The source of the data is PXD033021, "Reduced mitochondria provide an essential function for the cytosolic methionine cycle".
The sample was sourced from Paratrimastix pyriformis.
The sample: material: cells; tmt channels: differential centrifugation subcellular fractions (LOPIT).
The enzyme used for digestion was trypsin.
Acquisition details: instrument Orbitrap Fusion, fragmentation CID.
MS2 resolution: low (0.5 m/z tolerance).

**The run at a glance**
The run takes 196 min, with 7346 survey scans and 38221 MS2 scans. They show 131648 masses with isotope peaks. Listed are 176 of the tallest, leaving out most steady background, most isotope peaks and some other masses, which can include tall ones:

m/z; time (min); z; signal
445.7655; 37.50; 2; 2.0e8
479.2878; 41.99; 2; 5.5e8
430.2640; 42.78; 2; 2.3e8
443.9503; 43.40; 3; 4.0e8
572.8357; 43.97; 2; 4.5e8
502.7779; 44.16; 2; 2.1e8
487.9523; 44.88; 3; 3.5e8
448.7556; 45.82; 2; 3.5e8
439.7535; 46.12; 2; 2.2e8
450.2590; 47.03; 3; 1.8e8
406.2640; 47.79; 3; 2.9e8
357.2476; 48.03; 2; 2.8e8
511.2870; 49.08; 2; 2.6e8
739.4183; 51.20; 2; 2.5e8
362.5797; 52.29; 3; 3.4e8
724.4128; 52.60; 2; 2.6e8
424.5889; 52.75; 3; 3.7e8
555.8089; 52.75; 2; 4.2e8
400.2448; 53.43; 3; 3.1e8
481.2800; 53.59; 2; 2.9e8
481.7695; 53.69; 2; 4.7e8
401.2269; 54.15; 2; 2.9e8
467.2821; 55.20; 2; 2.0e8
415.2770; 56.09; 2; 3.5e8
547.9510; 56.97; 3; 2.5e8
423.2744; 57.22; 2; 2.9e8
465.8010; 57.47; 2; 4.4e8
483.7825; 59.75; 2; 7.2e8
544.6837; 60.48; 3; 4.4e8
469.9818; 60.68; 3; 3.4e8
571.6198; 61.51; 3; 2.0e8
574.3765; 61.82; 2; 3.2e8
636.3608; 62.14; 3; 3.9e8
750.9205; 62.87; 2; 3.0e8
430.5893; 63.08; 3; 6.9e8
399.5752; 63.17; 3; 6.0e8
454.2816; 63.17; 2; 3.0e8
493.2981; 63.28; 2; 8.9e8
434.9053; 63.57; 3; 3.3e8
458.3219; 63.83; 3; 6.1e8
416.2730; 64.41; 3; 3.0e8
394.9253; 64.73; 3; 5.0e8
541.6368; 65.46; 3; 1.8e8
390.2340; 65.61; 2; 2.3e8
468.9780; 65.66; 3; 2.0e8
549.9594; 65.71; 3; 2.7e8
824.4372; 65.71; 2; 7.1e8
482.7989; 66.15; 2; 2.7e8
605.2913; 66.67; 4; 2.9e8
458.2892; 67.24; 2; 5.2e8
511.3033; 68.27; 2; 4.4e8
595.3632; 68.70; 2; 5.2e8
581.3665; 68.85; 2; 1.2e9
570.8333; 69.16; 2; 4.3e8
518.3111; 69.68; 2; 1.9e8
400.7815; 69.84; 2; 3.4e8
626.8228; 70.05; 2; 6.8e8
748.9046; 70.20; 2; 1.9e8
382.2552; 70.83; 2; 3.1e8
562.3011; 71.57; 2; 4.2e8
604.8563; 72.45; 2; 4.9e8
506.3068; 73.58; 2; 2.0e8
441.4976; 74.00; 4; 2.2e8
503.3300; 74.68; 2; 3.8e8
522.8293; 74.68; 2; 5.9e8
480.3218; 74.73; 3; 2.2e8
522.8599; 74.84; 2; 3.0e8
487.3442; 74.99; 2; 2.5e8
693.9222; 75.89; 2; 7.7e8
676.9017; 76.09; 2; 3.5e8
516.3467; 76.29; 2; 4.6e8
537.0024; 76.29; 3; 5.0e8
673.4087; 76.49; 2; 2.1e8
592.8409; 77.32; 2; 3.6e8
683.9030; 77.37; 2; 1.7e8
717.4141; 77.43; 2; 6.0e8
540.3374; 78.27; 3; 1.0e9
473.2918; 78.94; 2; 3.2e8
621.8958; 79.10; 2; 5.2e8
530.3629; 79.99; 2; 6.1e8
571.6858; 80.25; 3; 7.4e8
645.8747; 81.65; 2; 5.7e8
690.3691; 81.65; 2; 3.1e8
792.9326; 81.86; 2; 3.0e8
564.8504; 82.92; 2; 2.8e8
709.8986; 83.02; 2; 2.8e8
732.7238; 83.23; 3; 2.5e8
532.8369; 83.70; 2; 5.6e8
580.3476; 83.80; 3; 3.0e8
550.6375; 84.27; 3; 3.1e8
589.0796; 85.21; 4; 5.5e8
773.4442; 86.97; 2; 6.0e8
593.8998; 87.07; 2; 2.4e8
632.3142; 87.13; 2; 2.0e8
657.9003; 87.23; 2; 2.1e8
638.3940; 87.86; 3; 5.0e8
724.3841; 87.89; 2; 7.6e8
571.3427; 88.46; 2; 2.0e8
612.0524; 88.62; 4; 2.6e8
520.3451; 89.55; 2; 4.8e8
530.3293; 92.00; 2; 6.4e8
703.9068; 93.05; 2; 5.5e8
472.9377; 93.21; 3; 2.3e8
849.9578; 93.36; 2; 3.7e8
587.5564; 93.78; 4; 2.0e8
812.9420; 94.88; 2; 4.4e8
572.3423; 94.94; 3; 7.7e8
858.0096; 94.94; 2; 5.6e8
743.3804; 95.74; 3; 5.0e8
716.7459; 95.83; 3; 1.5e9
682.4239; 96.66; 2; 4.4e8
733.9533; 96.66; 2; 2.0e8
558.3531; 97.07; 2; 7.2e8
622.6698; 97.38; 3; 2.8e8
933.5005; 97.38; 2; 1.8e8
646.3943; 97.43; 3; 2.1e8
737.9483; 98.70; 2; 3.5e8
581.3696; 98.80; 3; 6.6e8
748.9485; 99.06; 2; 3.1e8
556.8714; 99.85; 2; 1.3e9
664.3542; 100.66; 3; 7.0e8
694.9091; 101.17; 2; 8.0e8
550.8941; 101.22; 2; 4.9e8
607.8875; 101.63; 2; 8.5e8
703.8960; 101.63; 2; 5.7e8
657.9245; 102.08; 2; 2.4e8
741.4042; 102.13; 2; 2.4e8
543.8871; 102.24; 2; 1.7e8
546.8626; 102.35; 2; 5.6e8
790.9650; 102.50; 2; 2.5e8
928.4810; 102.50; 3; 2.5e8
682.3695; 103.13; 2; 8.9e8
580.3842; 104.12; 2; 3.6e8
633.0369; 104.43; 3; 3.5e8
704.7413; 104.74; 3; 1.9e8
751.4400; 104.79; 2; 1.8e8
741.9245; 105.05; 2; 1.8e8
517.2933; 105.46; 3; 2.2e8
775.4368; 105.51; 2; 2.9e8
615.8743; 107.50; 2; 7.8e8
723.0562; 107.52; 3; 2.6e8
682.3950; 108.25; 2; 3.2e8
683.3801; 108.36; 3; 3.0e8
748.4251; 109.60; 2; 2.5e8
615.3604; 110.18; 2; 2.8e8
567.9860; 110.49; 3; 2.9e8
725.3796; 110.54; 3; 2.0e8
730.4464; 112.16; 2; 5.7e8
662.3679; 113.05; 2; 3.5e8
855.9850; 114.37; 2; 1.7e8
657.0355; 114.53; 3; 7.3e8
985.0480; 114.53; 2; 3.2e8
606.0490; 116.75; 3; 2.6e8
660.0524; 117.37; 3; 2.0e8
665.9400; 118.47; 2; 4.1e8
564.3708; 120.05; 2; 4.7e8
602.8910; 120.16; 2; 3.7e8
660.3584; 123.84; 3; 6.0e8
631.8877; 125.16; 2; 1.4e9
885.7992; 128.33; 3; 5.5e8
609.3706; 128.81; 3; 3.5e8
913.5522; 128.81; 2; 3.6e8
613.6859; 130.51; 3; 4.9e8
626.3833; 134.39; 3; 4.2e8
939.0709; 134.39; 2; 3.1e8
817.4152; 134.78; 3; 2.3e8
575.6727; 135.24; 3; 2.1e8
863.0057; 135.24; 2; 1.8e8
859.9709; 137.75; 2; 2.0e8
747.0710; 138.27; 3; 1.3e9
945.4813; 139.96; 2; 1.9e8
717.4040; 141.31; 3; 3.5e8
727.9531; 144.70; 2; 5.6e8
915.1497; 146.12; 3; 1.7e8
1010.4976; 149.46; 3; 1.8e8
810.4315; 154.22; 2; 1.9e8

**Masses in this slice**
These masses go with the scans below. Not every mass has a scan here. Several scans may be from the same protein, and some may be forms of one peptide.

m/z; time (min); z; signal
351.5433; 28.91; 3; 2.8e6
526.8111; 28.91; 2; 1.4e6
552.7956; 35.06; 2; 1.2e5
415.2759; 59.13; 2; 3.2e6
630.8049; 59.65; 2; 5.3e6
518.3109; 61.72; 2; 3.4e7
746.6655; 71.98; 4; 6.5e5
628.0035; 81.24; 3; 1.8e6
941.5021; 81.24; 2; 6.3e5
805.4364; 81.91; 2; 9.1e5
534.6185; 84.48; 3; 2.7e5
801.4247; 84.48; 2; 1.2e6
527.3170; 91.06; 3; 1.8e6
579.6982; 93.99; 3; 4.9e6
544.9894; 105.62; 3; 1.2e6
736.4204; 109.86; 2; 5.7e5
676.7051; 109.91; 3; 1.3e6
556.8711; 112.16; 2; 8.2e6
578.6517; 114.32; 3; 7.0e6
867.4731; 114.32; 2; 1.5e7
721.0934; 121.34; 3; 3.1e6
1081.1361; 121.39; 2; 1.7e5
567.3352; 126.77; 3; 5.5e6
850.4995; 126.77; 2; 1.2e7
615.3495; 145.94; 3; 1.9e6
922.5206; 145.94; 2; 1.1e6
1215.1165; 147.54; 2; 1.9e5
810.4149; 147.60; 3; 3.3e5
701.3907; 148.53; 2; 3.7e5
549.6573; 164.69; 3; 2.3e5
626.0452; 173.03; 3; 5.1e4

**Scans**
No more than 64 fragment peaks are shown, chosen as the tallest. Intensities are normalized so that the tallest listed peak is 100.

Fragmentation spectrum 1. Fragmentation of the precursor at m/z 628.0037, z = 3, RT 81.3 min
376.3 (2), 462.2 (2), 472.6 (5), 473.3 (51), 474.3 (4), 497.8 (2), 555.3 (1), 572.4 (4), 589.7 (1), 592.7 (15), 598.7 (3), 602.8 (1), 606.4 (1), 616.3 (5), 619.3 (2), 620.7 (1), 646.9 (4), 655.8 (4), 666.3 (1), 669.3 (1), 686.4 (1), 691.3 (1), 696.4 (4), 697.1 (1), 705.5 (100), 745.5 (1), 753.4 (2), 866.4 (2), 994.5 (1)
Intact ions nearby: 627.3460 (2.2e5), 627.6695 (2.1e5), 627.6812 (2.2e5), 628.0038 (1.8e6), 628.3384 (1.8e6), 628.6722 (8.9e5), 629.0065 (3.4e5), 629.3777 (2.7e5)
Best candidate: (tmt)-SGEYSLGADSNVPK(tmt) (prob. 99%)
Protein: Nucleolar GTP-binding protein 2 (PAPYR_4925, A0ABQ8UL22)
Marked peaks: 376.3 -> y1, 473.3 -> y2, 474.3 -> y2 13C, 497.8 -> b8^2, 572.4 -> y3, 598.7 -> b10^2, 646.9 -> b11-18^2, 655.8 -> b11^2, 696.4 -> b12-18^2, 705.5 -> b12^2

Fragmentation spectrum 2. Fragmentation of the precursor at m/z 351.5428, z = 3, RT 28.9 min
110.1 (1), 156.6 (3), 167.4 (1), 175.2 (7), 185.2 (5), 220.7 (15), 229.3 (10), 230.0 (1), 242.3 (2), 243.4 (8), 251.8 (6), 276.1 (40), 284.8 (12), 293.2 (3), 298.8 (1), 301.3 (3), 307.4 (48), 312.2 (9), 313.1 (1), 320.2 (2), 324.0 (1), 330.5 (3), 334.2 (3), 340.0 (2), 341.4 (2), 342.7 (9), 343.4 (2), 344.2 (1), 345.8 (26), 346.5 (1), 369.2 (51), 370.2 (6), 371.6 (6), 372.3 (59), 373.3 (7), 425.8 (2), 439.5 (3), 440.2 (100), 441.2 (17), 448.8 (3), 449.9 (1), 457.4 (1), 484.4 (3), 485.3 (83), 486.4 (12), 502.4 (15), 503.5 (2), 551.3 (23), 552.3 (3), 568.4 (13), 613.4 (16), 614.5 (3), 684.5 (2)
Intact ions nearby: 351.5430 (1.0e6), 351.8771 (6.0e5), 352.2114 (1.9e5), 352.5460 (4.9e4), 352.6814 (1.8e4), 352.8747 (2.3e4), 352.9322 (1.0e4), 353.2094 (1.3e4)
Best candidate: (tmt)-AAIQAGHR (prob. 99%)
Protein: beta-N-acetylhexosaminidase (PAPYR_883, A0ABQ8UT37)
Marked peaks: 156.6 -> y2^2, 175.2 -> y1, 185.2 -> y3^2, 220.7 -> y4^2, 243.4 -> b3^2, 284.8 -> y5^2, 301.3 -> b1, 307.4 -> b4^2, 312.2 -> y2, 342.7 -> b5^2, 345.8 -> parent-18^3, 369.2 -> y3, 370.2 -> y3 13C, 372.3 -> b2, 373.3 -> b2 13C, 440.2 -> y4, 441.2 -> y4 13C, 485.3 -> b3, 486.4 -> b3 13C, 551.3 -> y5-17, 552.3 -> y5-17 13C, 568.4 -> y5, 613.4 -> b4, 614.5 -> b4 13C

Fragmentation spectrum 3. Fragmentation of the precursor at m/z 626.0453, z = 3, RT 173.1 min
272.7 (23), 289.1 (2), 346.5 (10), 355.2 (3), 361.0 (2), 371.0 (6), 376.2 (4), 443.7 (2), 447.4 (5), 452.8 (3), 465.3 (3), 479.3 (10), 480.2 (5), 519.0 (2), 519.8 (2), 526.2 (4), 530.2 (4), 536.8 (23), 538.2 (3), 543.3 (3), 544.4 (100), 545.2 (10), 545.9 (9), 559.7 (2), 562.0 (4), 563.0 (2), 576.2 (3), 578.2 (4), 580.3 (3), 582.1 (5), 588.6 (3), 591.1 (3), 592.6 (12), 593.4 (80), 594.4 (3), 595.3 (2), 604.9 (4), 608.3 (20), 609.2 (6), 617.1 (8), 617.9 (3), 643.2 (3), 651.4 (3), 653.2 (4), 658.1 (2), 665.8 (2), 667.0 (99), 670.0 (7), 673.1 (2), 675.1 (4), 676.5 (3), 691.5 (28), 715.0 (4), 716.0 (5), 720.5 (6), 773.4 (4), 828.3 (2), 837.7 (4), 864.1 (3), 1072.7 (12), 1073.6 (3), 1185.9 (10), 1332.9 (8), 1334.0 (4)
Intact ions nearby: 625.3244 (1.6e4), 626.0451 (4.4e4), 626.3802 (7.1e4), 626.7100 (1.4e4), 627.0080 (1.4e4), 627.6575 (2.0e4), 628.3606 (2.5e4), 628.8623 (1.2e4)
Best candidate: (tmt)-TLLSELADLFPAK(tmt) (prob. 99%)
Protein: beta-N-acetylhexosaminidase (PAPYR_883, A0ABQ8UT37)
Marked peaks: 272.7 -> y3^2, 346.5 -> y4^2, 376.2 -> y1, 447.4 -> y2, 479.3 -> b7^2, 536.8 -> b8^2, 544.4 -> y3, 545.2 -> y3 13C, 593.4 -> b9^2, 608.3 -> y9-18^2 or y9-17^2, 617.1 -> y9^2, 667.0 -> b10^2, 691.5 -> y4, 1072.7 -> b8, 1073.6 -> b8 13C, 1185.9 -> b9, 1332.9 -> b10, 1334.0 -> b10 13C

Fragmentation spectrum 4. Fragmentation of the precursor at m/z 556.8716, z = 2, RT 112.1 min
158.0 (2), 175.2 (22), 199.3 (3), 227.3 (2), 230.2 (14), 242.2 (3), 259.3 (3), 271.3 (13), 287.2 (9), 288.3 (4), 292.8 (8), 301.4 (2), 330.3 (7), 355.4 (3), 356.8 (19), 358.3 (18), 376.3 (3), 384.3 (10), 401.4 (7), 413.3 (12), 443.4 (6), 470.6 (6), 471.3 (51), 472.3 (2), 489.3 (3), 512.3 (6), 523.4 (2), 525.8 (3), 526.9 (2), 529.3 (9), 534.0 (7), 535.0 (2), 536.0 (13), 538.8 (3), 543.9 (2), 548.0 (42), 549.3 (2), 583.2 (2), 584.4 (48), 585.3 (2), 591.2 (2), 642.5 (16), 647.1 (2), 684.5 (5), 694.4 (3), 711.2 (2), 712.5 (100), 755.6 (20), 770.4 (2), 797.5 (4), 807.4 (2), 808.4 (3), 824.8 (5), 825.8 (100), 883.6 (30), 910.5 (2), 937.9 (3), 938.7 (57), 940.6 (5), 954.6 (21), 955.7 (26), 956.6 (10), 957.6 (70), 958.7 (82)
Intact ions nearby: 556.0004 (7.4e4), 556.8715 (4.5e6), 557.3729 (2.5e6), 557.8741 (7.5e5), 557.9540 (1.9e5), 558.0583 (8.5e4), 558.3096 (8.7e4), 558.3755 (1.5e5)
Best candidate: (tmt)-GALIQLLR (prob. 99%)
Protein: Nucleolar GTP-binding protein 2 (PAPYR_4925, A0ABQ8UL22)
Marked peaks: 175.2 -> y1, 259.3 -> a1, 271.3 -> y2-17, 287.2 -> b1, 288.3 -> y2, 330.3 -> a2, 358.3 -> b2, 384.3 -> y3-17, 401.4 -> y3, 443.4 -> a3, 471.3 -> b3, 472.3 -> b3 13C, 512.3 -> y4-17, 529.3 -> y4, 548.0 -> parent-18^2, 584.4 -> b4, 585.3 -> b4 13C, 642.5 -> y5, 694.4 -> b5-18, 712.5 -> b5, 755.6 -> y6, 825.8 -> b6, 938.7 -> b7

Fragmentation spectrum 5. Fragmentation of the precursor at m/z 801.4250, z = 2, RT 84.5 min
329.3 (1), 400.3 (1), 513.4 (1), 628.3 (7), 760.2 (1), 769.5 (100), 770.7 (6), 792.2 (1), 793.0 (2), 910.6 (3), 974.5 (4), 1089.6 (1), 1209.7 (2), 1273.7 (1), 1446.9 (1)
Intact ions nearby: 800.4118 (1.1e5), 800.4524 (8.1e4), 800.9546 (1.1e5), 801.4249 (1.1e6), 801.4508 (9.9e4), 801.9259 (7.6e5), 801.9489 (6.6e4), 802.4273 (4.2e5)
Best candidate: (tmt)-VALDSTTYTVM(ox)R (prob. 90%)
Protein: 26S proteasome regulatory subunit S10B B (PAPYR_4116, A0ABQ8UMN2)
Marked peaks: 329.3 -> b1, 400.3 -> b2, 513.4 -> b3, 769.5 -> y6-17, 974.5 -> y8

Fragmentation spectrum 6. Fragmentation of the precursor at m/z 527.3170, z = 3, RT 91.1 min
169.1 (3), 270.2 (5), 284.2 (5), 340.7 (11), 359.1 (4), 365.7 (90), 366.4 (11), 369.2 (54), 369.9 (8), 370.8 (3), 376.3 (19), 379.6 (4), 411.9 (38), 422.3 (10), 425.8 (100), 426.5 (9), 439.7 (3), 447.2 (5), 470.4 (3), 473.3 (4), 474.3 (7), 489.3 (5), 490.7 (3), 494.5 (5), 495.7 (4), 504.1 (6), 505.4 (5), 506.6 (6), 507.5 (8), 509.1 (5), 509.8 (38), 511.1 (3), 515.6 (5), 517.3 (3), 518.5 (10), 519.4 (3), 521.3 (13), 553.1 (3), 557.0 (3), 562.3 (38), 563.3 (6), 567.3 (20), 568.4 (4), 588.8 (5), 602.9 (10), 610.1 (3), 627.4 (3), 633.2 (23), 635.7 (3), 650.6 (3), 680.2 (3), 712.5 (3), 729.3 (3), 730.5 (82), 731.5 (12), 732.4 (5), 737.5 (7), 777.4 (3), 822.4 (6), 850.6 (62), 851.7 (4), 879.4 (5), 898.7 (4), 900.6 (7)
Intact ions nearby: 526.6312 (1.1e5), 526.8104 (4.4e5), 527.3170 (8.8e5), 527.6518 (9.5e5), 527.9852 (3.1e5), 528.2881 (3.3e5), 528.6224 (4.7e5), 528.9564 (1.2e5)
Best candidate: (tmt)-EAHIGLPAWK(tmt) (prob. 99%)
Protein: beta-N-acetylhexosaminidase (PAPYR_883, A0ABQ8UT37)
Marked peaks: 340.7 -> b4^2, 365.7 -> y4^2, 369.2 -> b5^2, 376.3 -> y1, 422.3 -> y5^2, 425.8 -> b6^2, 474.3 -> b7^2, 507.5 -> y7^2, 509.8 -> b8^2, 521.3 -> parent-18^3, 562.3 -> y2, 563.3 -> y2 13C, 567.3 -> b3, 568.4 -> b3 13C, 602.9 -> b9^2, 633.2 -> y3, 730.5 -> y4, 731.5 -> y4 13C, 737.5 -> b5, 850.6 -> b6, 851.7 -> b6 13C, 900.6 -> y6

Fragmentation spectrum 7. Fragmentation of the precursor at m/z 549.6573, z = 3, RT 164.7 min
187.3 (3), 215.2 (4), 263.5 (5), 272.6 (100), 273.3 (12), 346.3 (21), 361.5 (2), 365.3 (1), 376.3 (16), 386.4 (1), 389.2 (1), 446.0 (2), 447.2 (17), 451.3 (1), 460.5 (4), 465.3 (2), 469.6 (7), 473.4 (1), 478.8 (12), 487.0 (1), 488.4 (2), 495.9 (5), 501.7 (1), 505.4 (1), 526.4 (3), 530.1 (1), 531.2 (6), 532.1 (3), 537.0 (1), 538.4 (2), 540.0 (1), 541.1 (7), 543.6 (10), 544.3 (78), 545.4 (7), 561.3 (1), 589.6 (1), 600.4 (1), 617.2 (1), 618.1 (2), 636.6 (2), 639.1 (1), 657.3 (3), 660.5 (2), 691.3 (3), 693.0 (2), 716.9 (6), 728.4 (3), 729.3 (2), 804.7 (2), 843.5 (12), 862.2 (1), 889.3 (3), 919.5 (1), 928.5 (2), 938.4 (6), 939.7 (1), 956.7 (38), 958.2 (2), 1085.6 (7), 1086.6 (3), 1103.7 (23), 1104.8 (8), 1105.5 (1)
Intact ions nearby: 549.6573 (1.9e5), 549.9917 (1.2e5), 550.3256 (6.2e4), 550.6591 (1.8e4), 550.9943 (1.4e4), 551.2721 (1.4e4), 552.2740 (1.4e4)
Compared with scan 3, the neutral mass is about 229.16 Da lighter. Recurring here: that scan's y1, y2, y4 and y4^2. Shifted by that mass, divided by the ion's charge: scan 3's b8 to 843.5, b9 to 956.7, b9^2 to 478.8.
Best candidate: TLLSELADLFPAK(tmt) (prob. 99%)
Protein: beta-N-acetylhexosaminidase (PAPYR_883, A0ABQ8UT37)
Marked peaks: 187.3 -> a2, 215.2 -> b2, 272.6 -> y3^2 or b5^2, 346.3 -> y4^2, 376.3 -> y1, 447.2 -> y2, 460.5 -> y6^2, 478.8 -> b9^2, 495.9 -> y7^2, 544.3 -> b5 or y3, 636.6 -> b12^2, 657.3 -> b6, 691.3 -> y4, 716.9 -> y11^2, 728.4 -> b7, 729.3 -> b7 13C, 843.5 -> b8, 956.7 -> b9, 1085.6 -> b10-18, 1086.6 -> b10-18 13C, 1103.7 -> y8 or b10

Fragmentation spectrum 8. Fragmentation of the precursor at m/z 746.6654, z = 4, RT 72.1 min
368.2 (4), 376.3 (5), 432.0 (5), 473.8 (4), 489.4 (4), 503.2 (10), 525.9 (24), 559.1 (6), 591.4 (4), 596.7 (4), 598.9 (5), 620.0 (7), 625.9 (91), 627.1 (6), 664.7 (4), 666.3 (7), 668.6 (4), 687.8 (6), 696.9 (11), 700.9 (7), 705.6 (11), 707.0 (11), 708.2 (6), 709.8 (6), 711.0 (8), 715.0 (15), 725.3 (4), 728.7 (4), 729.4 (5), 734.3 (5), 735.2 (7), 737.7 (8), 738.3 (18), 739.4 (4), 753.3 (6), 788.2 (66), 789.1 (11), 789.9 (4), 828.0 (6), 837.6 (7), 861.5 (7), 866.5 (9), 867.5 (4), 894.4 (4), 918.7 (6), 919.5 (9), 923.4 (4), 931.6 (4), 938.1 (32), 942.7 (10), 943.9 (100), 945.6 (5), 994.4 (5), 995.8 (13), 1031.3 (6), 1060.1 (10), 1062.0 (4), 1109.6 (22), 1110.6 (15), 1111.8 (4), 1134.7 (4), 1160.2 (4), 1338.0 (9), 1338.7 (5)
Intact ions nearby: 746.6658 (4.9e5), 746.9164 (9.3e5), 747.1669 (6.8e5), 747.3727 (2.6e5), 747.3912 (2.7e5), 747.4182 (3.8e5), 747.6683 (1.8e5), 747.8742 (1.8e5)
Against scan 1, the neutral mass is about 1101.64 Da heavier. Recurring here: scan 1's b10^2, b12^2 and y1.
Best candidate: (tmt)-SGEYSLGADSNVPK(tmt)EEEK(tmt)K(tmt) (prob. 99%)
Protein: Nucleolar GTP-binding protein 2 (PAPYR_4925, A0ABQ8UL22)
Marked peaks: 376.3 -> y1, 503.2 -> b3, 598.9 -> b10^2, 625.9 -> y10^3, 666.3 -> b4, 705.6 -> b12^2, 707.0 -> y13^3, 753.3 -> b5, 788.2 -> y7^2, 866.5 -> b6, 867.5 -> b6 13C, 923.4 -> b7, 938.1 -> y10^2, 994.4 -> b8, 995.8 -> y11^2, 1031.3 -> y12^2, 1060.1 -> y13^2, 1109.6 -> b9, 1110.6 -> b9 13C

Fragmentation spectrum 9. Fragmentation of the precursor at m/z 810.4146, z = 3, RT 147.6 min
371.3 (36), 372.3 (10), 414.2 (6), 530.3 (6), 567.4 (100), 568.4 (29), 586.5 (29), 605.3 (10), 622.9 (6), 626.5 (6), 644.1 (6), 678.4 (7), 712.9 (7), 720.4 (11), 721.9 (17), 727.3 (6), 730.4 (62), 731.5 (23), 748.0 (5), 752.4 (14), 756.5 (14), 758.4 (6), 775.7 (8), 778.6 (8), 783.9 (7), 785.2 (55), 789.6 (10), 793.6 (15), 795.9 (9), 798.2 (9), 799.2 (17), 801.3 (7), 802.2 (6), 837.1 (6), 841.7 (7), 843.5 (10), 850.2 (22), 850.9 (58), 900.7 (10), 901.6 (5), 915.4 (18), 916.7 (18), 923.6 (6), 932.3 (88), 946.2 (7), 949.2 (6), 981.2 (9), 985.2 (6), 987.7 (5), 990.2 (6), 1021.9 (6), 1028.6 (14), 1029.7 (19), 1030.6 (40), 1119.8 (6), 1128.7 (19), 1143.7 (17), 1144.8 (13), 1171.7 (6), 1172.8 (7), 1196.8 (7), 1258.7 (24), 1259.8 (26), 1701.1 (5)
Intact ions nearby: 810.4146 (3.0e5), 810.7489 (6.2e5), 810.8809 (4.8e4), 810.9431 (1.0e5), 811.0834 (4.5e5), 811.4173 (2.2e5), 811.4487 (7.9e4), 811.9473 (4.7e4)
Best candidate: (tmt)-MYDLYLDDPSSGLYPVPVR (prob. 99%)
Protein: Transmembrane protein (PAPYR_10435, A0ABQ8UAZ3)
Marked peaks: 371.3 -> y3, 372.3 -> y3 13C, 567.4 -> y5, 568.4 -> y5 13C, 586.5 -> y11^2, 644.1 -> y12^2, 678.4 -> b9^2, 712.9 -> b10-18^2, 721.9 -> b10^2, 730.4 -> y6, 731.5 -> y6 13C, 752.4 -> b4, 756.5 -> b11-18^2, 785.2 -> b12-18^2, 843.5 -> y7, 850.9 -> b13^2, 900.7 -> y8, 901.6 -> y8 13C, 915.4 -> b5, 932.3 -> b14^2, 987.7 -> y9, 1028.6 -> b6, 1171.7 -> y11, 1258.7 -> b8

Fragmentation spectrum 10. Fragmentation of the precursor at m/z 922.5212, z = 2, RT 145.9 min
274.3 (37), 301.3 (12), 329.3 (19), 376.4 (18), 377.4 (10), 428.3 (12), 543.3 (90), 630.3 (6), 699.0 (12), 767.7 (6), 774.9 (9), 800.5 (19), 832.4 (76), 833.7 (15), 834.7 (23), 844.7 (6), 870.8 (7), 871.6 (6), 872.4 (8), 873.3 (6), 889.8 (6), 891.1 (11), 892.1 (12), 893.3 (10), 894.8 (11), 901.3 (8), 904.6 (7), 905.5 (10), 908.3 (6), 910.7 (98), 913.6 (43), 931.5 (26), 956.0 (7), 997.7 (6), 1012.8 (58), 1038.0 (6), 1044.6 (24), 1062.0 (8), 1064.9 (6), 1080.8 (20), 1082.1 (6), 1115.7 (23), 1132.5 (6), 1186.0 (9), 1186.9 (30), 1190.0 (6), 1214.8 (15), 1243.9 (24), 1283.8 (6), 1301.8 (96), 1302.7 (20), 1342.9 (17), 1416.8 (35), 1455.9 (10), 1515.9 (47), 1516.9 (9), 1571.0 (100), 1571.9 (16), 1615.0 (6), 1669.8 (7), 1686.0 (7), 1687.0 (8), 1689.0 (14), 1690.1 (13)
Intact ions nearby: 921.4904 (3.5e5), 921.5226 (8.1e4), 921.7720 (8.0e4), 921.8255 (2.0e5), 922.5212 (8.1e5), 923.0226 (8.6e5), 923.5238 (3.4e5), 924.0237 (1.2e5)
Best candidate: (tmt)-VVDSSDVIAQVLDVR (prob. 99%)
Protein: Nucleolar GTP-binding protein 2 (PAPYR_4925, A0ABQ8UL22)
Marked peaks: 274.3 -> y2, 301.3 -> a1, 329.3 -> b1, 428.3 -> b2, 543.3 -> b3, 630.3 -> b4, 800.5 -> y7, 832.4 -> b6, 931.5 -> b7, 1012.8 -> y9, 1044.6 -> b8, 1115.7 -> b9, 1214.8 -> y11, 1243.9 -> b10, 1283.8 -> y12-18, 1301.8 -> y12, 1302.7 -> y12 13C, 1342.9 -> b11, 1416.8 -> y13, 1455.9 -> b12, 1515.9 -> y14, 1516.9 -> y14 13C, 1571.0 -> b13, 1571.9 -> b13 13C, 1669.8 -> b14

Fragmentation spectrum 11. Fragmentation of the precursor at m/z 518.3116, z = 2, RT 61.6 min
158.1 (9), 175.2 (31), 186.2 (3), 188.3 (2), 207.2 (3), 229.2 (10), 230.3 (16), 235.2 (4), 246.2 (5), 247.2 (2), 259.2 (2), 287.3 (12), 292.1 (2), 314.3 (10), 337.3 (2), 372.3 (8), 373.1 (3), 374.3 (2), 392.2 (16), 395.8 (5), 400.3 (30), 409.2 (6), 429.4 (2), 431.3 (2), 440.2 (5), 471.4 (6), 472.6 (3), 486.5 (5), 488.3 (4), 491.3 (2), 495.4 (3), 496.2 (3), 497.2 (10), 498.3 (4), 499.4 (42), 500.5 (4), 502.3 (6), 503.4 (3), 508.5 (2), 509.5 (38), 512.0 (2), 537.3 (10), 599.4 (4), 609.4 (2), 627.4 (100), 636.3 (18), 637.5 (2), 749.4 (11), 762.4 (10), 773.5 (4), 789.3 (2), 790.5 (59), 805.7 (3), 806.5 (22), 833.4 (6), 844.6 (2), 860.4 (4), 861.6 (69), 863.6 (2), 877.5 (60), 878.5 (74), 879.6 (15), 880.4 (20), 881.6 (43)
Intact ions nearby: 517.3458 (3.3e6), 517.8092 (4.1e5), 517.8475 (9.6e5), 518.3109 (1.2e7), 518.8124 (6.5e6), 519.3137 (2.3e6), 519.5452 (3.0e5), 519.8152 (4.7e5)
Best candidate: (tmt)-GLVQYAR (prob. 99%)
Protein: beta-N-acetylhexosaminidase (PAPYR_883, A0ABQ8UT37)
Marked peaks: 158.1 -> y1-17, 175.2 -> y1, 229.2 -> y2-17, 246.2 -> y2, 259.2 -> a1, 287.3 -> b1, 372.3 -> a2, 392.2 -> y3-17, 400.3 -> b2, 409.2 -> y3, 471.4 -> a3, 499.4 -> b3, 500.5 -> b3 13C, 509.5 -> parent-18^2, 537.3 -> y4, 599.4 -> a4, 609.4 -> b4-18, 627.4 -> b4, 636.3 -> y5, 637.5 -> y5 13C, 749.4 -> y6, 773.5 -> b5-17, 790.5 -> b5, 844.6 -> b6-17, 861.6 -> b6

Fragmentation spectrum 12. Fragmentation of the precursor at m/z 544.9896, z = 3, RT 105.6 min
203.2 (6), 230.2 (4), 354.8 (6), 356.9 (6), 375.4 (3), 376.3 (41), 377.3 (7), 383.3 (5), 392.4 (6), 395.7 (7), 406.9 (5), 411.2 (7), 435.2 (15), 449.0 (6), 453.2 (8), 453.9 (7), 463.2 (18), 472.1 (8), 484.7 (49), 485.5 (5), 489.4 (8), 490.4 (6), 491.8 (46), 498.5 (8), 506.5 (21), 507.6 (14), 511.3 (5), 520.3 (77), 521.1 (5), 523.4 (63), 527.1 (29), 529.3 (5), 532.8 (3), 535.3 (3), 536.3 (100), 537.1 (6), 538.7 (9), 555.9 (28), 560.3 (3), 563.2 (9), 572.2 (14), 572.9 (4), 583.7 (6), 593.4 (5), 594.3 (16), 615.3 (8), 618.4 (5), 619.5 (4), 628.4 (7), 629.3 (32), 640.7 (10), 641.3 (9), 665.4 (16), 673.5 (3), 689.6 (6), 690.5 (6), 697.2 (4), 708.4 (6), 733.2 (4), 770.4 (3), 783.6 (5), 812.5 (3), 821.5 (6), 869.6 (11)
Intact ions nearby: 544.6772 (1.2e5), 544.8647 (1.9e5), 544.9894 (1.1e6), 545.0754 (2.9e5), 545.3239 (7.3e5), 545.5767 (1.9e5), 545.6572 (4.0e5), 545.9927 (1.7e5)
Best candidate: (tmt)-HILDLM(ox)AAFK(tmt) (prob. 99%)
Protein: beta-N-acetylhexosaminidase (PAPYR_883, A0ABQ8UT37)
Marked peaks: 376.3 -> y1, 377.3 -> y1 13C, 406.9 -> y5^2, 463.2 -> y6^2, 484.7 -> b6^2, 506.5 -> y2-17, 520.3 -> b7^2, 523.4 -> y2, 555.9 -> b8^2, 593.4 -> b3, 594.3 -> y3, 629.3 -> b9^2, 665.4 -> y4, 708.4 -> b4, 812.5 -> y5, 821.5 -> b5

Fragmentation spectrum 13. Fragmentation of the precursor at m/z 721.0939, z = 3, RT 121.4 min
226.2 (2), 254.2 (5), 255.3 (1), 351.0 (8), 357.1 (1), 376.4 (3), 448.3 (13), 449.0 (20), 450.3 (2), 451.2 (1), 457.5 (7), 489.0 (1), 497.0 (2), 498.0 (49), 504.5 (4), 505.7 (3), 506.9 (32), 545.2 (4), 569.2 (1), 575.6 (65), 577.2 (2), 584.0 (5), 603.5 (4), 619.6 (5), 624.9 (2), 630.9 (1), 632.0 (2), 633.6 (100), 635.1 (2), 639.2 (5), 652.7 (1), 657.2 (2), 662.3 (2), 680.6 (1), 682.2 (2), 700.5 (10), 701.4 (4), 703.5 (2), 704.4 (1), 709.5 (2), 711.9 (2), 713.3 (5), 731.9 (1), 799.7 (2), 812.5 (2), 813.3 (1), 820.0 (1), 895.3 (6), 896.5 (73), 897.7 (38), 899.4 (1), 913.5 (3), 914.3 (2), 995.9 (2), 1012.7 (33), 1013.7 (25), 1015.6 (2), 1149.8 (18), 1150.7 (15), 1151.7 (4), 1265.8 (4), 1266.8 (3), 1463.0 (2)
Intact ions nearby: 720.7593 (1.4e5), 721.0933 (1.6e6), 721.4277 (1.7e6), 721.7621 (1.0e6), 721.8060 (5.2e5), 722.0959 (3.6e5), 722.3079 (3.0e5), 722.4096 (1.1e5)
Best candidate: (tmt)-EDAPAVTVPGVPVPVGAK(tmt) (prob. 99%)
Protein: Nucleolar GTP-binding protein 2 (PAPYR_4925, A0ABQ8UL22)
Marked peaks: 351.0 -> y5^2, 376.4 -> y1, 449.0 -> y7^2, 504.5 -> y3, 506.9 -> b8^2, 545.2 -> b3, 575.6 -> y10^2, 584.0 -> b10^2, 603.5 -> y4, 633.6 -> b11^2, 682.2 -> b12^2, 700.5 -> y5, 701.4 -> y5 13C, 713.3 -> b5, 812.5 -> b6, 813.3 -> b6 13C, 896.5 -> y7, 897.7 -> y7 13C, 913.5 -> b7, 1012.7 -> b8, 1013.7 -> b8 13C, 1149.8 -> y10, 1150.7 -> y10 13C, 1265.8 -> b11, 1266.8 -> b11 13C

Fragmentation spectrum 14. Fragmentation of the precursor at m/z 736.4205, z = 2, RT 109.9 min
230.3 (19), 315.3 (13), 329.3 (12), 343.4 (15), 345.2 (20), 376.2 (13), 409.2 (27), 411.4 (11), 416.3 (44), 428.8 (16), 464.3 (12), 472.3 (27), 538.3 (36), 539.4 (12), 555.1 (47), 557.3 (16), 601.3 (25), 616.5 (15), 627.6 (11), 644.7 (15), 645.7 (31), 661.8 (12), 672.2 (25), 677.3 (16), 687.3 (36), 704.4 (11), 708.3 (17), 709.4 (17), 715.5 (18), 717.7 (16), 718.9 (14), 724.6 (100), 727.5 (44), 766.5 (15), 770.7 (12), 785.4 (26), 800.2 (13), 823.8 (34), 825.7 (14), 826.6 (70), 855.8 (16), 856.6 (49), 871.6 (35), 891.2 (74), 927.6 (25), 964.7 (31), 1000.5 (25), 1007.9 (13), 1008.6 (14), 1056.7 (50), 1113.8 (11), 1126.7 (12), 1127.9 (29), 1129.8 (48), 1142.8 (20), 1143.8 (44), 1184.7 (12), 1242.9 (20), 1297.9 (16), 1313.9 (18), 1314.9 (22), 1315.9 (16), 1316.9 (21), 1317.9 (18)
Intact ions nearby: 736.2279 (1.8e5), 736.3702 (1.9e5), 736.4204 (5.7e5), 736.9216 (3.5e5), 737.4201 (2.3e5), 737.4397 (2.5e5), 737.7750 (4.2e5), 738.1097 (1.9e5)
Best candidate: (tmt)-VSEAVLDSPLGR (prob. 75%)
Protein: Uncharacterized protein (PAPYR_5618, A0ABQ8UMT8), if the peptide is right
Marked peaks: 329.3 -> b1, 345.2 -> y3, 416.3 -> b2, 428.8 -> y8^2, 464.3 -> y9^2, 616.5 -> b4, 715.5 -> b5, 727.5 -> parent-18^2, 856.6 -> y8, 927.6 -> y9, 1056.7 -> y10, 1126.7 -> y11-17, 1127.9 -> b9, 1143.8 -> y11, 1297.9 -> b11

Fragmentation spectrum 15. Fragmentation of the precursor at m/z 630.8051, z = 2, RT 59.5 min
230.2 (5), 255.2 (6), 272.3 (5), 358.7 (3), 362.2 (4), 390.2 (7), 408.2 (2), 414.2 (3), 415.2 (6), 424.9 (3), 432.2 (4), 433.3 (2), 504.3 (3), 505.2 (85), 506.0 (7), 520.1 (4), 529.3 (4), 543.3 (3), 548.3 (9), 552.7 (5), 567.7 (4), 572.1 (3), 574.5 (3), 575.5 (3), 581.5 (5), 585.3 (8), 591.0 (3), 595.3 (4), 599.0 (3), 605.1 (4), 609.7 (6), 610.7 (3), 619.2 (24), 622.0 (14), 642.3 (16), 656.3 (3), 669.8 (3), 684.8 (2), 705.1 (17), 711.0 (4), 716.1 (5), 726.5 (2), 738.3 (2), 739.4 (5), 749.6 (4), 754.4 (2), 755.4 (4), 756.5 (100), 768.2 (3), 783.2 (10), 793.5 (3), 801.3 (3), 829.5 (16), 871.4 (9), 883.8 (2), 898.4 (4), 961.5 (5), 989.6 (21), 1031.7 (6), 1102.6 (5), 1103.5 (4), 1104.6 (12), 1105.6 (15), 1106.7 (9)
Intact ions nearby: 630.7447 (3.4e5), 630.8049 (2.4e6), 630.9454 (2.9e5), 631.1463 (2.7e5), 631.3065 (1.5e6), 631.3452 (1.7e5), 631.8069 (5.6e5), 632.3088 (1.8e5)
Best candidate: (tmt)-C(cam)DNPLC(cam)PR (prob. 99%)
Protein: protein-synthesizing GTPase (PAPYR_2584, A0ABQ8UPN2)
Marked peaks: 255.2 -> y2-17, 272.3 -> y2, 362.2 -> a1, 390.2 -> b1, 414.2 -> y3-18, 415.2 -> y3-17, 432.2 -> y3, 505.2 -> b2, 506.0 -> b2 13C, 619.2 -> b3, 622.0 -> parent-18^2, 642.3 -> y5, 739.4 -> y6-17, 756.5 -> y6, 829.5 -> b5, 871.4 -> y7, 989.6 -> b6

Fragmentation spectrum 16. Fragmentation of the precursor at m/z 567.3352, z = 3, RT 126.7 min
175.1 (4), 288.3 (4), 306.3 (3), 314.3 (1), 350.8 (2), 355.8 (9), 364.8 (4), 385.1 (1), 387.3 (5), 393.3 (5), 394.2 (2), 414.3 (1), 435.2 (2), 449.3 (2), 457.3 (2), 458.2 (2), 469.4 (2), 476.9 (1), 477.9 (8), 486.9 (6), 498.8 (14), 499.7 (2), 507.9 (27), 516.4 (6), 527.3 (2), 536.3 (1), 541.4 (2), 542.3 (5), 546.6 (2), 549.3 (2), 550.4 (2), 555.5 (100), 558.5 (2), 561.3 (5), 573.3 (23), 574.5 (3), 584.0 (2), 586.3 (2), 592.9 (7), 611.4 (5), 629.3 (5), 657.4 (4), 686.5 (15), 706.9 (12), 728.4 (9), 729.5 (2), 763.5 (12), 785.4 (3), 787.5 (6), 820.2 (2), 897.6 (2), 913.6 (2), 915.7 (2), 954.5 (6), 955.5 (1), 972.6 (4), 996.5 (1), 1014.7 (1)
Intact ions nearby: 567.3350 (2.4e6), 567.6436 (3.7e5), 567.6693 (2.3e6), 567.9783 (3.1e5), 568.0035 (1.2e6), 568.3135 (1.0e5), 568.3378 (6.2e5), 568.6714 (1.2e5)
Best candidate: (tmt)-ALQSVGQTIGEVLR (prob. 99%)
Protein: 26S proteasome regulatory subunit S10B B (PAPYR_4116, A0ABQ8UMN2)
Marked peaks: 175.1 -> y1, 288.3 -> y2, 387.3 -> y3, 477.9 -> y9-18^2, 486.9 -> y9^2, 498.8 -> b8-18^2, 507.9 -> b8^2, 516.4 -> y4, 542.3 -> b3, 555.5 -> b9-18^2, 573.3 -> y5, 574.5 -> y5 13C, 584.0 -> b10-18^2, 592.9 -> b10^2, 611.4 -> b4-18, 629.3 -> b4, 657.4 -> b11^2, 686.5 -> y6, 706.9 -> b12^2, 728.4 -> b5, 729.5 -> b5 13C, 763.5 -> b13^2, 785.4 -> b6, 787.5 -> y7, 913.6 -> b7, 954.5 -> y9-18, 955.5 -> y9-18 13C, 972.6 -> y9

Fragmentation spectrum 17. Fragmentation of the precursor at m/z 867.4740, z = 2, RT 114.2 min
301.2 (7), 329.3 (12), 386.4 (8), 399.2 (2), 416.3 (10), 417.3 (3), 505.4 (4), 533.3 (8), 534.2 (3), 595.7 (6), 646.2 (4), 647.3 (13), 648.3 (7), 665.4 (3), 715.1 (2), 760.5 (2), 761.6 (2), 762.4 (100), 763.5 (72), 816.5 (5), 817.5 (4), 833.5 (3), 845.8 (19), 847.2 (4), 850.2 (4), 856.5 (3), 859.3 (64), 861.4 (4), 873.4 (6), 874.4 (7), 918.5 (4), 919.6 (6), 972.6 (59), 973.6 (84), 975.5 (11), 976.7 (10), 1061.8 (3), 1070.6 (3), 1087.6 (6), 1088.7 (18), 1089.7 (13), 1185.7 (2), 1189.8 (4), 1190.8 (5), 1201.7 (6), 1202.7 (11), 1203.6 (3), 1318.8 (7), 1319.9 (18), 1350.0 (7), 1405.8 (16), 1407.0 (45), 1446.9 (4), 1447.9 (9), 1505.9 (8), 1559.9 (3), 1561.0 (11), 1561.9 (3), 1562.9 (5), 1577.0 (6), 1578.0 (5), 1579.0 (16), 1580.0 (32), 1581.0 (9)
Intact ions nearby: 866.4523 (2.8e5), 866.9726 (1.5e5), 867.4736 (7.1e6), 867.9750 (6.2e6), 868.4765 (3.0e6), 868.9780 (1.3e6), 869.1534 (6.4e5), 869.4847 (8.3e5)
Best candidate: (tmt)-VGFNDVGGLTEQLR (prob. 99%)
Protein: 26S proteasome regulatory subunit S10B B (PAPYR_4116, A0ABQ8UMN2)
Marked peaks: 301.2 -> a1, 329.3 -> b1, 386.4 -> b2, 399.2 -> y3-17, 416.3 -> y3, 417.3 -> y3 13C, 505.4 -> a3, 533.3 -> b3, 534.2 -> b3 13C, 646.2 -> y5, 647.3 -> b4, 648.3 -> b4 13C, 762.4 -> b5, 816.5 -> y7, 817.5 -> y7 13C, 833.5 -> a6, 856.5 -> y8-17, 861.4 -> b6, 873.4 -> y8, 918.5 -> b7, 972.6 -> y9, 975.5 -> b8, 1087.6 -> y10, 1088.7 -> b9, 1089.7 -> b9 13C, 1189.8 -> b10, 1201.7 -> y11, 1318.8 -> b11, 1405.8 -> y13, 1446.9 -> b12, 1559.9 -> b13

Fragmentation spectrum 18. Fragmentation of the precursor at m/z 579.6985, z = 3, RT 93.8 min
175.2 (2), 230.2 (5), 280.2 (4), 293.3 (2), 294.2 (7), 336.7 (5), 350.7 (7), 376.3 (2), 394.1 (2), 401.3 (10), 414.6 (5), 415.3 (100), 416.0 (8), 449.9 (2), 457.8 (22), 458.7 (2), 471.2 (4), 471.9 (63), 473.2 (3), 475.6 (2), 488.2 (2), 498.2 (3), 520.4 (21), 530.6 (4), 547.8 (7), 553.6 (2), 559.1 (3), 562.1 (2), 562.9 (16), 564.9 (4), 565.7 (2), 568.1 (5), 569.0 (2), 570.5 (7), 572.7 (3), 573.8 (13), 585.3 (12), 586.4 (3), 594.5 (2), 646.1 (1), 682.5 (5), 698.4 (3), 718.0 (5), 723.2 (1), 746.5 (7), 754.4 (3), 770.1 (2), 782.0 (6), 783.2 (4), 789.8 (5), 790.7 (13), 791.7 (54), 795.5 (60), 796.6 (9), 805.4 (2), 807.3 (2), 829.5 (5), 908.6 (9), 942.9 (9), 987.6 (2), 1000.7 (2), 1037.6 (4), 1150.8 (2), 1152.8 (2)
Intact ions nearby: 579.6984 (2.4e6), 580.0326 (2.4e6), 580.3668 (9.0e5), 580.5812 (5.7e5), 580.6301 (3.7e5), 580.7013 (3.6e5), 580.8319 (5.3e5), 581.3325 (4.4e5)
Best candidate: (tmt)-K(tmt)IEIPLPNAGAR (prob. 99%)
Protein: 26S proteasome regulatory subunit S10B B (PAPYR_4116, A0ABQ8UMN2)
Marked peaks: 294.2 -> b1^2, 415.3 -> b3^2, 471.2 -> y5-17, 471.9 -> b4^2, 488.2 -> y5, 520.4 -> b5^2, 573.8 -> parent-18^3, 585.3 -> y6, 586.4 -> y6 13C, 698.4 -> y7, 718.0 -> b9^2, 746.5 -> b10^2, 782.0 -> b11^2, 795.5 -> y8, 796.6 -> y8 13C, 829.5 -> b3, 908.6 -> y9, 1037.6 -> y10, 1152.8 -> b6

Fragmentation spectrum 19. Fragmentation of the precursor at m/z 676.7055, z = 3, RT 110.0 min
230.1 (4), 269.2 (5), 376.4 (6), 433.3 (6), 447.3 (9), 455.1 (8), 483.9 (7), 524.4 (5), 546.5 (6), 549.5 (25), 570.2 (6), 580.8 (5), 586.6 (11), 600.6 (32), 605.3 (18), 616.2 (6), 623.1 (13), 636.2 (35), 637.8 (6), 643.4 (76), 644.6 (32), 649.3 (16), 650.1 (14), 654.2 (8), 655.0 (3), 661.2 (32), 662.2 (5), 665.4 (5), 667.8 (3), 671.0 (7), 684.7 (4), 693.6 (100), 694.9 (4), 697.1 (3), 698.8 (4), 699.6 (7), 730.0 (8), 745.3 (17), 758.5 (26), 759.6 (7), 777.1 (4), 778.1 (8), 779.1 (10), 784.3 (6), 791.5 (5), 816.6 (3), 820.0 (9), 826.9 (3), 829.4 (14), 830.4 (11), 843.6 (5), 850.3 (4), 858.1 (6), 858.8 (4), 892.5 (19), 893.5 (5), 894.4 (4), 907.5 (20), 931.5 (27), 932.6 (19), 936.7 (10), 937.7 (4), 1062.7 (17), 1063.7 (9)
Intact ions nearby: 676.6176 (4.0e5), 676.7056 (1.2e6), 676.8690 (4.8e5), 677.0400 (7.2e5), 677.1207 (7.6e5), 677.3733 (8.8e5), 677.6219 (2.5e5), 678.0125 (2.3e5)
Best candidate: (tmt)-LWSSIDMHADPVAK(tmt) (prob. 99%)
Protein: beta-N-acetylhexosaminidase (PAPYR_883, A0ABQ8UT37)
Marked peaks: 376.4 -> y1, 447.3 -> y2, 483.9 -> y7^2, 546.5 -> y3, 549.5 -> y8^2, 600.6 -> b8^2, 636.2 -> b9^2, 643.4 -> y4, 644.6 -> y4 13C, 693.6 -> b10^2, 758.5 -> y5, 759.6 -> y5 13C, 791.5 -> b12^2, 816.6 -> b5, 826.9 -> b13^2, 829.4 -> y6, 843.6 -> y13^2, 931.5 -> b6, 932.6 -> b6 13C, 1062.7 -> b7, 1063.7 -> b7 13C

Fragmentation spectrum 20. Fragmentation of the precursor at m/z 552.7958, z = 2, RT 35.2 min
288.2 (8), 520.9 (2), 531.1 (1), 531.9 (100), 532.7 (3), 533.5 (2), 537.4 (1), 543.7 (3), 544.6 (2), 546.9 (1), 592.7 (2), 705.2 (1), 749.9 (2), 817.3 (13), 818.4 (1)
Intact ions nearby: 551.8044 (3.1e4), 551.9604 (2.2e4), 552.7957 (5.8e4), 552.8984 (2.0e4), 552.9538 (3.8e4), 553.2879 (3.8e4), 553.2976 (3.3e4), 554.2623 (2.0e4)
Best candidate: no reliable match

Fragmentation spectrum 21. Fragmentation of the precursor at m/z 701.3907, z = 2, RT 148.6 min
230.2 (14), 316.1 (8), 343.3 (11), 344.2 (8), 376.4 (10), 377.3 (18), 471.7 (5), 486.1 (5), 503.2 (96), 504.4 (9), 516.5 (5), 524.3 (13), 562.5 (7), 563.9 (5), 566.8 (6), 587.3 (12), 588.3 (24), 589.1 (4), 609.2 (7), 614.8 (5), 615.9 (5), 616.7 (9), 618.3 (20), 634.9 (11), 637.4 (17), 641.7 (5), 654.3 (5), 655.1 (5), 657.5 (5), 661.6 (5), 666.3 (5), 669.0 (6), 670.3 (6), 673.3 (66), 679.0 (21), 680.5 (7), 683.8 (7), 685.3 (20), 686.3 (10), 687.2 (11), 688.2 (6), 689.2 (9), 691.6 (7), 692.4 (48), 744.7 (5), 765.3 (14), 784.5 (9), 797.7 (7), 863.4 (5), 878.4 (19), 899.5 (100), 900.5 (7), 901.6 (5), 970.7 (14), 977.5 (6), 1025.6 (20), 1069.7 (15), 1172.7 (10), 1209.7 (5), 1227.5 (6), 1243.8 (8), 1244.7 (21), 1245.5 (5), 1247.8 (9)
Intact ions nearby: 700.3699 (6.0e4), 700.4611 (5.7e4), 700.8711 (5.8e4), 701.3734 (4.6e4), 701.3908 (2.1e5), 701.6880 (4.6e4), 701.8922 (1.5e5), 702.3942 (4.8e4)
Best candidate: (tmt)-FFLFDAVTGR (prob. 99%)
Protein: Transmembrane protein (PAPYR_10435, A0ABQ8UAZ3)
Marked peaks: 316.1 -> y3-17, 377.3 -> b1, 503.2 -> y5, 504.4 -> y5 13C, 524.3 -> b2, 618.3 -> y6, 637.4 -> b3, 692.4 -> parent-18^2, 765.3 -> y7, 784.5 -> b4, 878.4 -> y8, 899.5 -> b5, 900.5 -> b5 13C, 970.7 -> b6, 1025.6 -> y9, 1069.7 -> b7, 1209.7 -> b9-18, 1227.5 -> b9

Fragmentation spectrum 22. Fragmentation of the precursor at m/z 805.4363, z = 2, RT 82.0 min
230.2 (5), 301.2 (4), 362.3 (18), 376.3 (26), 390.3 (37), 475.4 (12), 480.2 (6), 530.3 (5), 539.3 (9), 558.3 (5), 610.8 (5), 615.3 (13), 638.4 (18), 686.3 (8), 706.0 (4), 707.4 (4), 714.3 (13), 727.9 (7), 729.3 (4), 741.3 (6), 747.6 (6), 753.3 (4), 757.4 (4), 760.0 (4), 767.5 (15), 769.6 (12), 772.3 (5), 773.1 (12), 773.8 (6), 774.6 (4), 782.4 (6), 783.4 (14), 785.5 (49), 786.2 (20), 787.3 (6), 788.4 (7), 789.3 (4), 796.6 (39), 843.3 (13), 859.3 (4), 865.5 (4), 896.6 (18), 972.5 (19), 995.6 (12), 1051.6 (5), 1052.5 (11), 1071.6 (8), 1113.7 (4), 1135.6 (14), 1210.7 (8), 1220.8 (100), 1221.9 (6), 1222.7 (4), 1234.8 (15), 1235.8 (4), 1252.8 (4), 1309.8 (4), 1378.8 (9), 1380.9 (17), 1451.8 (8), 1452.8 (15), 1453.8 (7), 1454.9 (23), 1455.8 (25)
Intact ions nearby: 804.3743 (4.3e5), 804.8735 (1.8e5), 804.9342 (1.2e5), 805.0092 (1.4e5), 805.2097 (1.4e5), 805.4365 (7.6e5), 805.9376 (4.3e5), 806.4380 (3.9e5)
Best candidate: (tmt)-C(cam)PQVEEYVK(tmt) (prob. 99%)
Protein: Nucleolar GTP-binding protein 2 (PAPYR_4925, A0ABQ8UL22)
Marked peaks: 362.3 -> a1, 376.3 -> y1, 390.3 -> b1, 475.4 -> y2, 610.8 -> y8^2, 615.3 -> b3, 638.4 -> y3, 714.3 -> b4, 767.5 -> y4, 796.6 -> parent-18^2, 896.6 -> y5, 972.5 -> b6, 995.6 -> y6, 1135.6 -> b7, 1220.8 -> y8, 1221.9 -> y8 13C

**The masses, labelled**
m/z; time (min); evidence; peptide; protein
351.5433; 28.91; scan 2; (tmt)-AAIQAGHR; beta-N-acetylhexosaminidase (A0ABQ8UT37)
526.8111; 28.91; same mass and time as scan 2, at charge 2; (tmt)-AAIQAGHR; beta-N-acetylhexosaminidase (A0ABQ8UT37)
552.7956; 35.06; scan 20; unknown; -
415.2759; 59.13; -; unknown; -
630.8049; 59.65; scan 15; (tmt)-C(cam)DNPLC(cam)PR; protein-synthesizing GTPase (A0ABQ8UPN2)
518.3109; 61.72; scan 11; (tmt)-GLVQYAR; beta-N-acetylhexosaminidase (A0ABQ8UT37)
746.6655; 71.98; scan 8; (tmt)-SGEYSLGADSNVPK(tmt)EEEK(tmt)K(tmt); Nucleolar GTP-binding protein 2 (A0ABQ8UL22)
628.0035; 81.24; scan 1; (tmt)-SGEYSLGADSNVPK(tmt); Nucleolar GTP-binding protein 2 (A0ABQ8UL22)
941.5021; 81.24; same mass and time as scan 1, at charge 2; (tmt)-SGEYSLGADSNVPK(tmt); Nucleolar GTP-binding protein 2 (A0ABQ8UL22)
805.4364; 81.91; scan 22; (tmt)-C(cam)PQVEEYVK(tmt); Nucleolar GTP-binding protein 2 (A0ABQ8UL22)
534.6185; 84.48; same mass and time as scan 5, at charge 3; (tmt)-VALDSTTYTVM(ox)R; 26S proteasome regulatory subunit S10B B (A0ABQ8UMN2)
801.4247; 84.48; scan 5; (tmt)-VALDSTTYTVM(ox)R; 26S proteasome regulatory subunit S10B B (A0ABQ8UMN2)
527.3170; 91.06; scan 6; (tmt)-EAHIGLPAWK(tmt); beta-N-acetylhexosaminidase (A0ABQ8UT37)
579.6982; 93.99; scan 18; (tmt)-K(tmt)IEIPLPNAGAR; 26S proteasome regulatory subunit S10B B (A0ABQ8UMN2)
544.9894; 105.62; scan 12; (tmt)-HILDLM(ox)AAFK(tmt); beta-N-acetylhexosaminidase (A0ABQ8UT37)
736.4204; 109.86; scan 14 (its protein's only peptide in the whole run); (tmt)-VSEAVLDSPLGR (uncertain); Uncharacterized protein (A0ABQ8UMT8), if the peptide is right (rests on one peptide)
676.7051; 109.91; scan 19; (tmt)-LWSSIDMHADPVAK(tmt); beta-N-acetylhexosaminidase (A0ABQ8UT37)
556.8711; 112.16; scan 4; (tmt)-GALIQLLR; Nucleolar GTP-binding protein 2 (A0ABQ8UL22)
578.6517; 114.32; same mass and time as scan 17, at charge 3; (tmt)-VGFNDVGGLTEQLR; 26S proteasome regulatory subunit S10B B (A0ABQ8UMN2)
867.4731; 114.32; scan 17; (tmt)-VGFNDVGGLTEQLR; 26S proteasome regulatory subunit S10B B (A0ABQ8UMN2)
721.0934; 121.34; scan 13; (tmt)-EDAPAVTVPGVPVPVGAK(tmt); Nucleolar GTP-binding protein 2 (A0ABQ8UL22)
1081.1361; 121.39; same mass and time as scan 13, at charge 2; (tmt)-EDAPAVTVPGVPVPVGAK(tmt); Nucleolar GTP-binding protein 2 (A0ABQ8UL22)
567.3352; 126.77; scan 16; (tmt)-ALQSVGQTIGEVLR; 26S proteasome regulatory subunit S10B B (A0ABQ8UMN2)
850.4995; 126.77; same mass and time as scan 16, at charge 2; (tmt)-ALQSVGQTIGEVLR; 26S proteasome regulatory subunit S10B B (A0ABQ8UMN2)
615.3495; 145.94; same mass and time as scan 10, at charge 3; (tmt)-VVDSSDVIAQVLDVR; Nucleolar GTP-binding protein 2 (A0ABQ8UL22)
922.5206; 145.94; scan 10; (tmt)-VVDSSDVIAQVLDVR; Nucleolar GTP-binding protein 2 (A0ABQ8UL22)
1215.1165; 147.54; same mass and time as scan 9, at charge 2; (tmt)-MYDLYLDDPSSGLYPVPVR; Transmembrane protein (A0ABQ8UAZ3)
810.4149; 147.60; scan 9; (tmt)-MYDLYLDDPSSGLYPVPVR; Transmembrane protein (A0ABQ8UAZ3)
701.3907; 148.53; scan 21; (tmt)-FFLFDAVTGR; Transmembrane protein (A0ABQ8UAZ3)
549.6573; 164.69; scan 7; TLLSELADLFPAK(tmt); beta-N-acetylhexosaminidase (A0ABQ8UT37)
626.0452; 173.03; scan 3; (tmt)-TLLSELADLFPAK(tmt); beta-N-acetylhexosaminidase (A0ABQ8UT37)

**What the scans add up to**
- Scans 1, 4, 8, 10, 13 and 22: 6 peptides of Nucleolar GTP-binding protein 2 (PAPYR_4925, A0ABQ8UL22). These scans cover residues 189-207, 229-243, 250-258, 308-315 and 487-504 of its 923 residues.
- Scans 2, 3, 6, 7, 11, 12 and 19: 6 peptides of beta-N-acetylhexosaminidase (PAPYR_883, A0ABQ8UT37). These scans cover residues 367-376, 498-507, 550-556, 661-673, 779-786 and 921-934 of its 1038 residues.
- Scans 5, 16, 17 and 18: 4 peptides of 26S proteasome regulatory subunit S10B B (PAPYR_4116, A0ABQ8UMN2). These scans cover residues 49-62, 98-109, 130-143 and 298-309 of its 389 residues.
- Scans 9 and 21: 2 peptides of Transmembrane protein (PAPYR_10435, A0ABQ8UAZ3). These scans cover residues 475-493 and 523-532 of its 676 residues.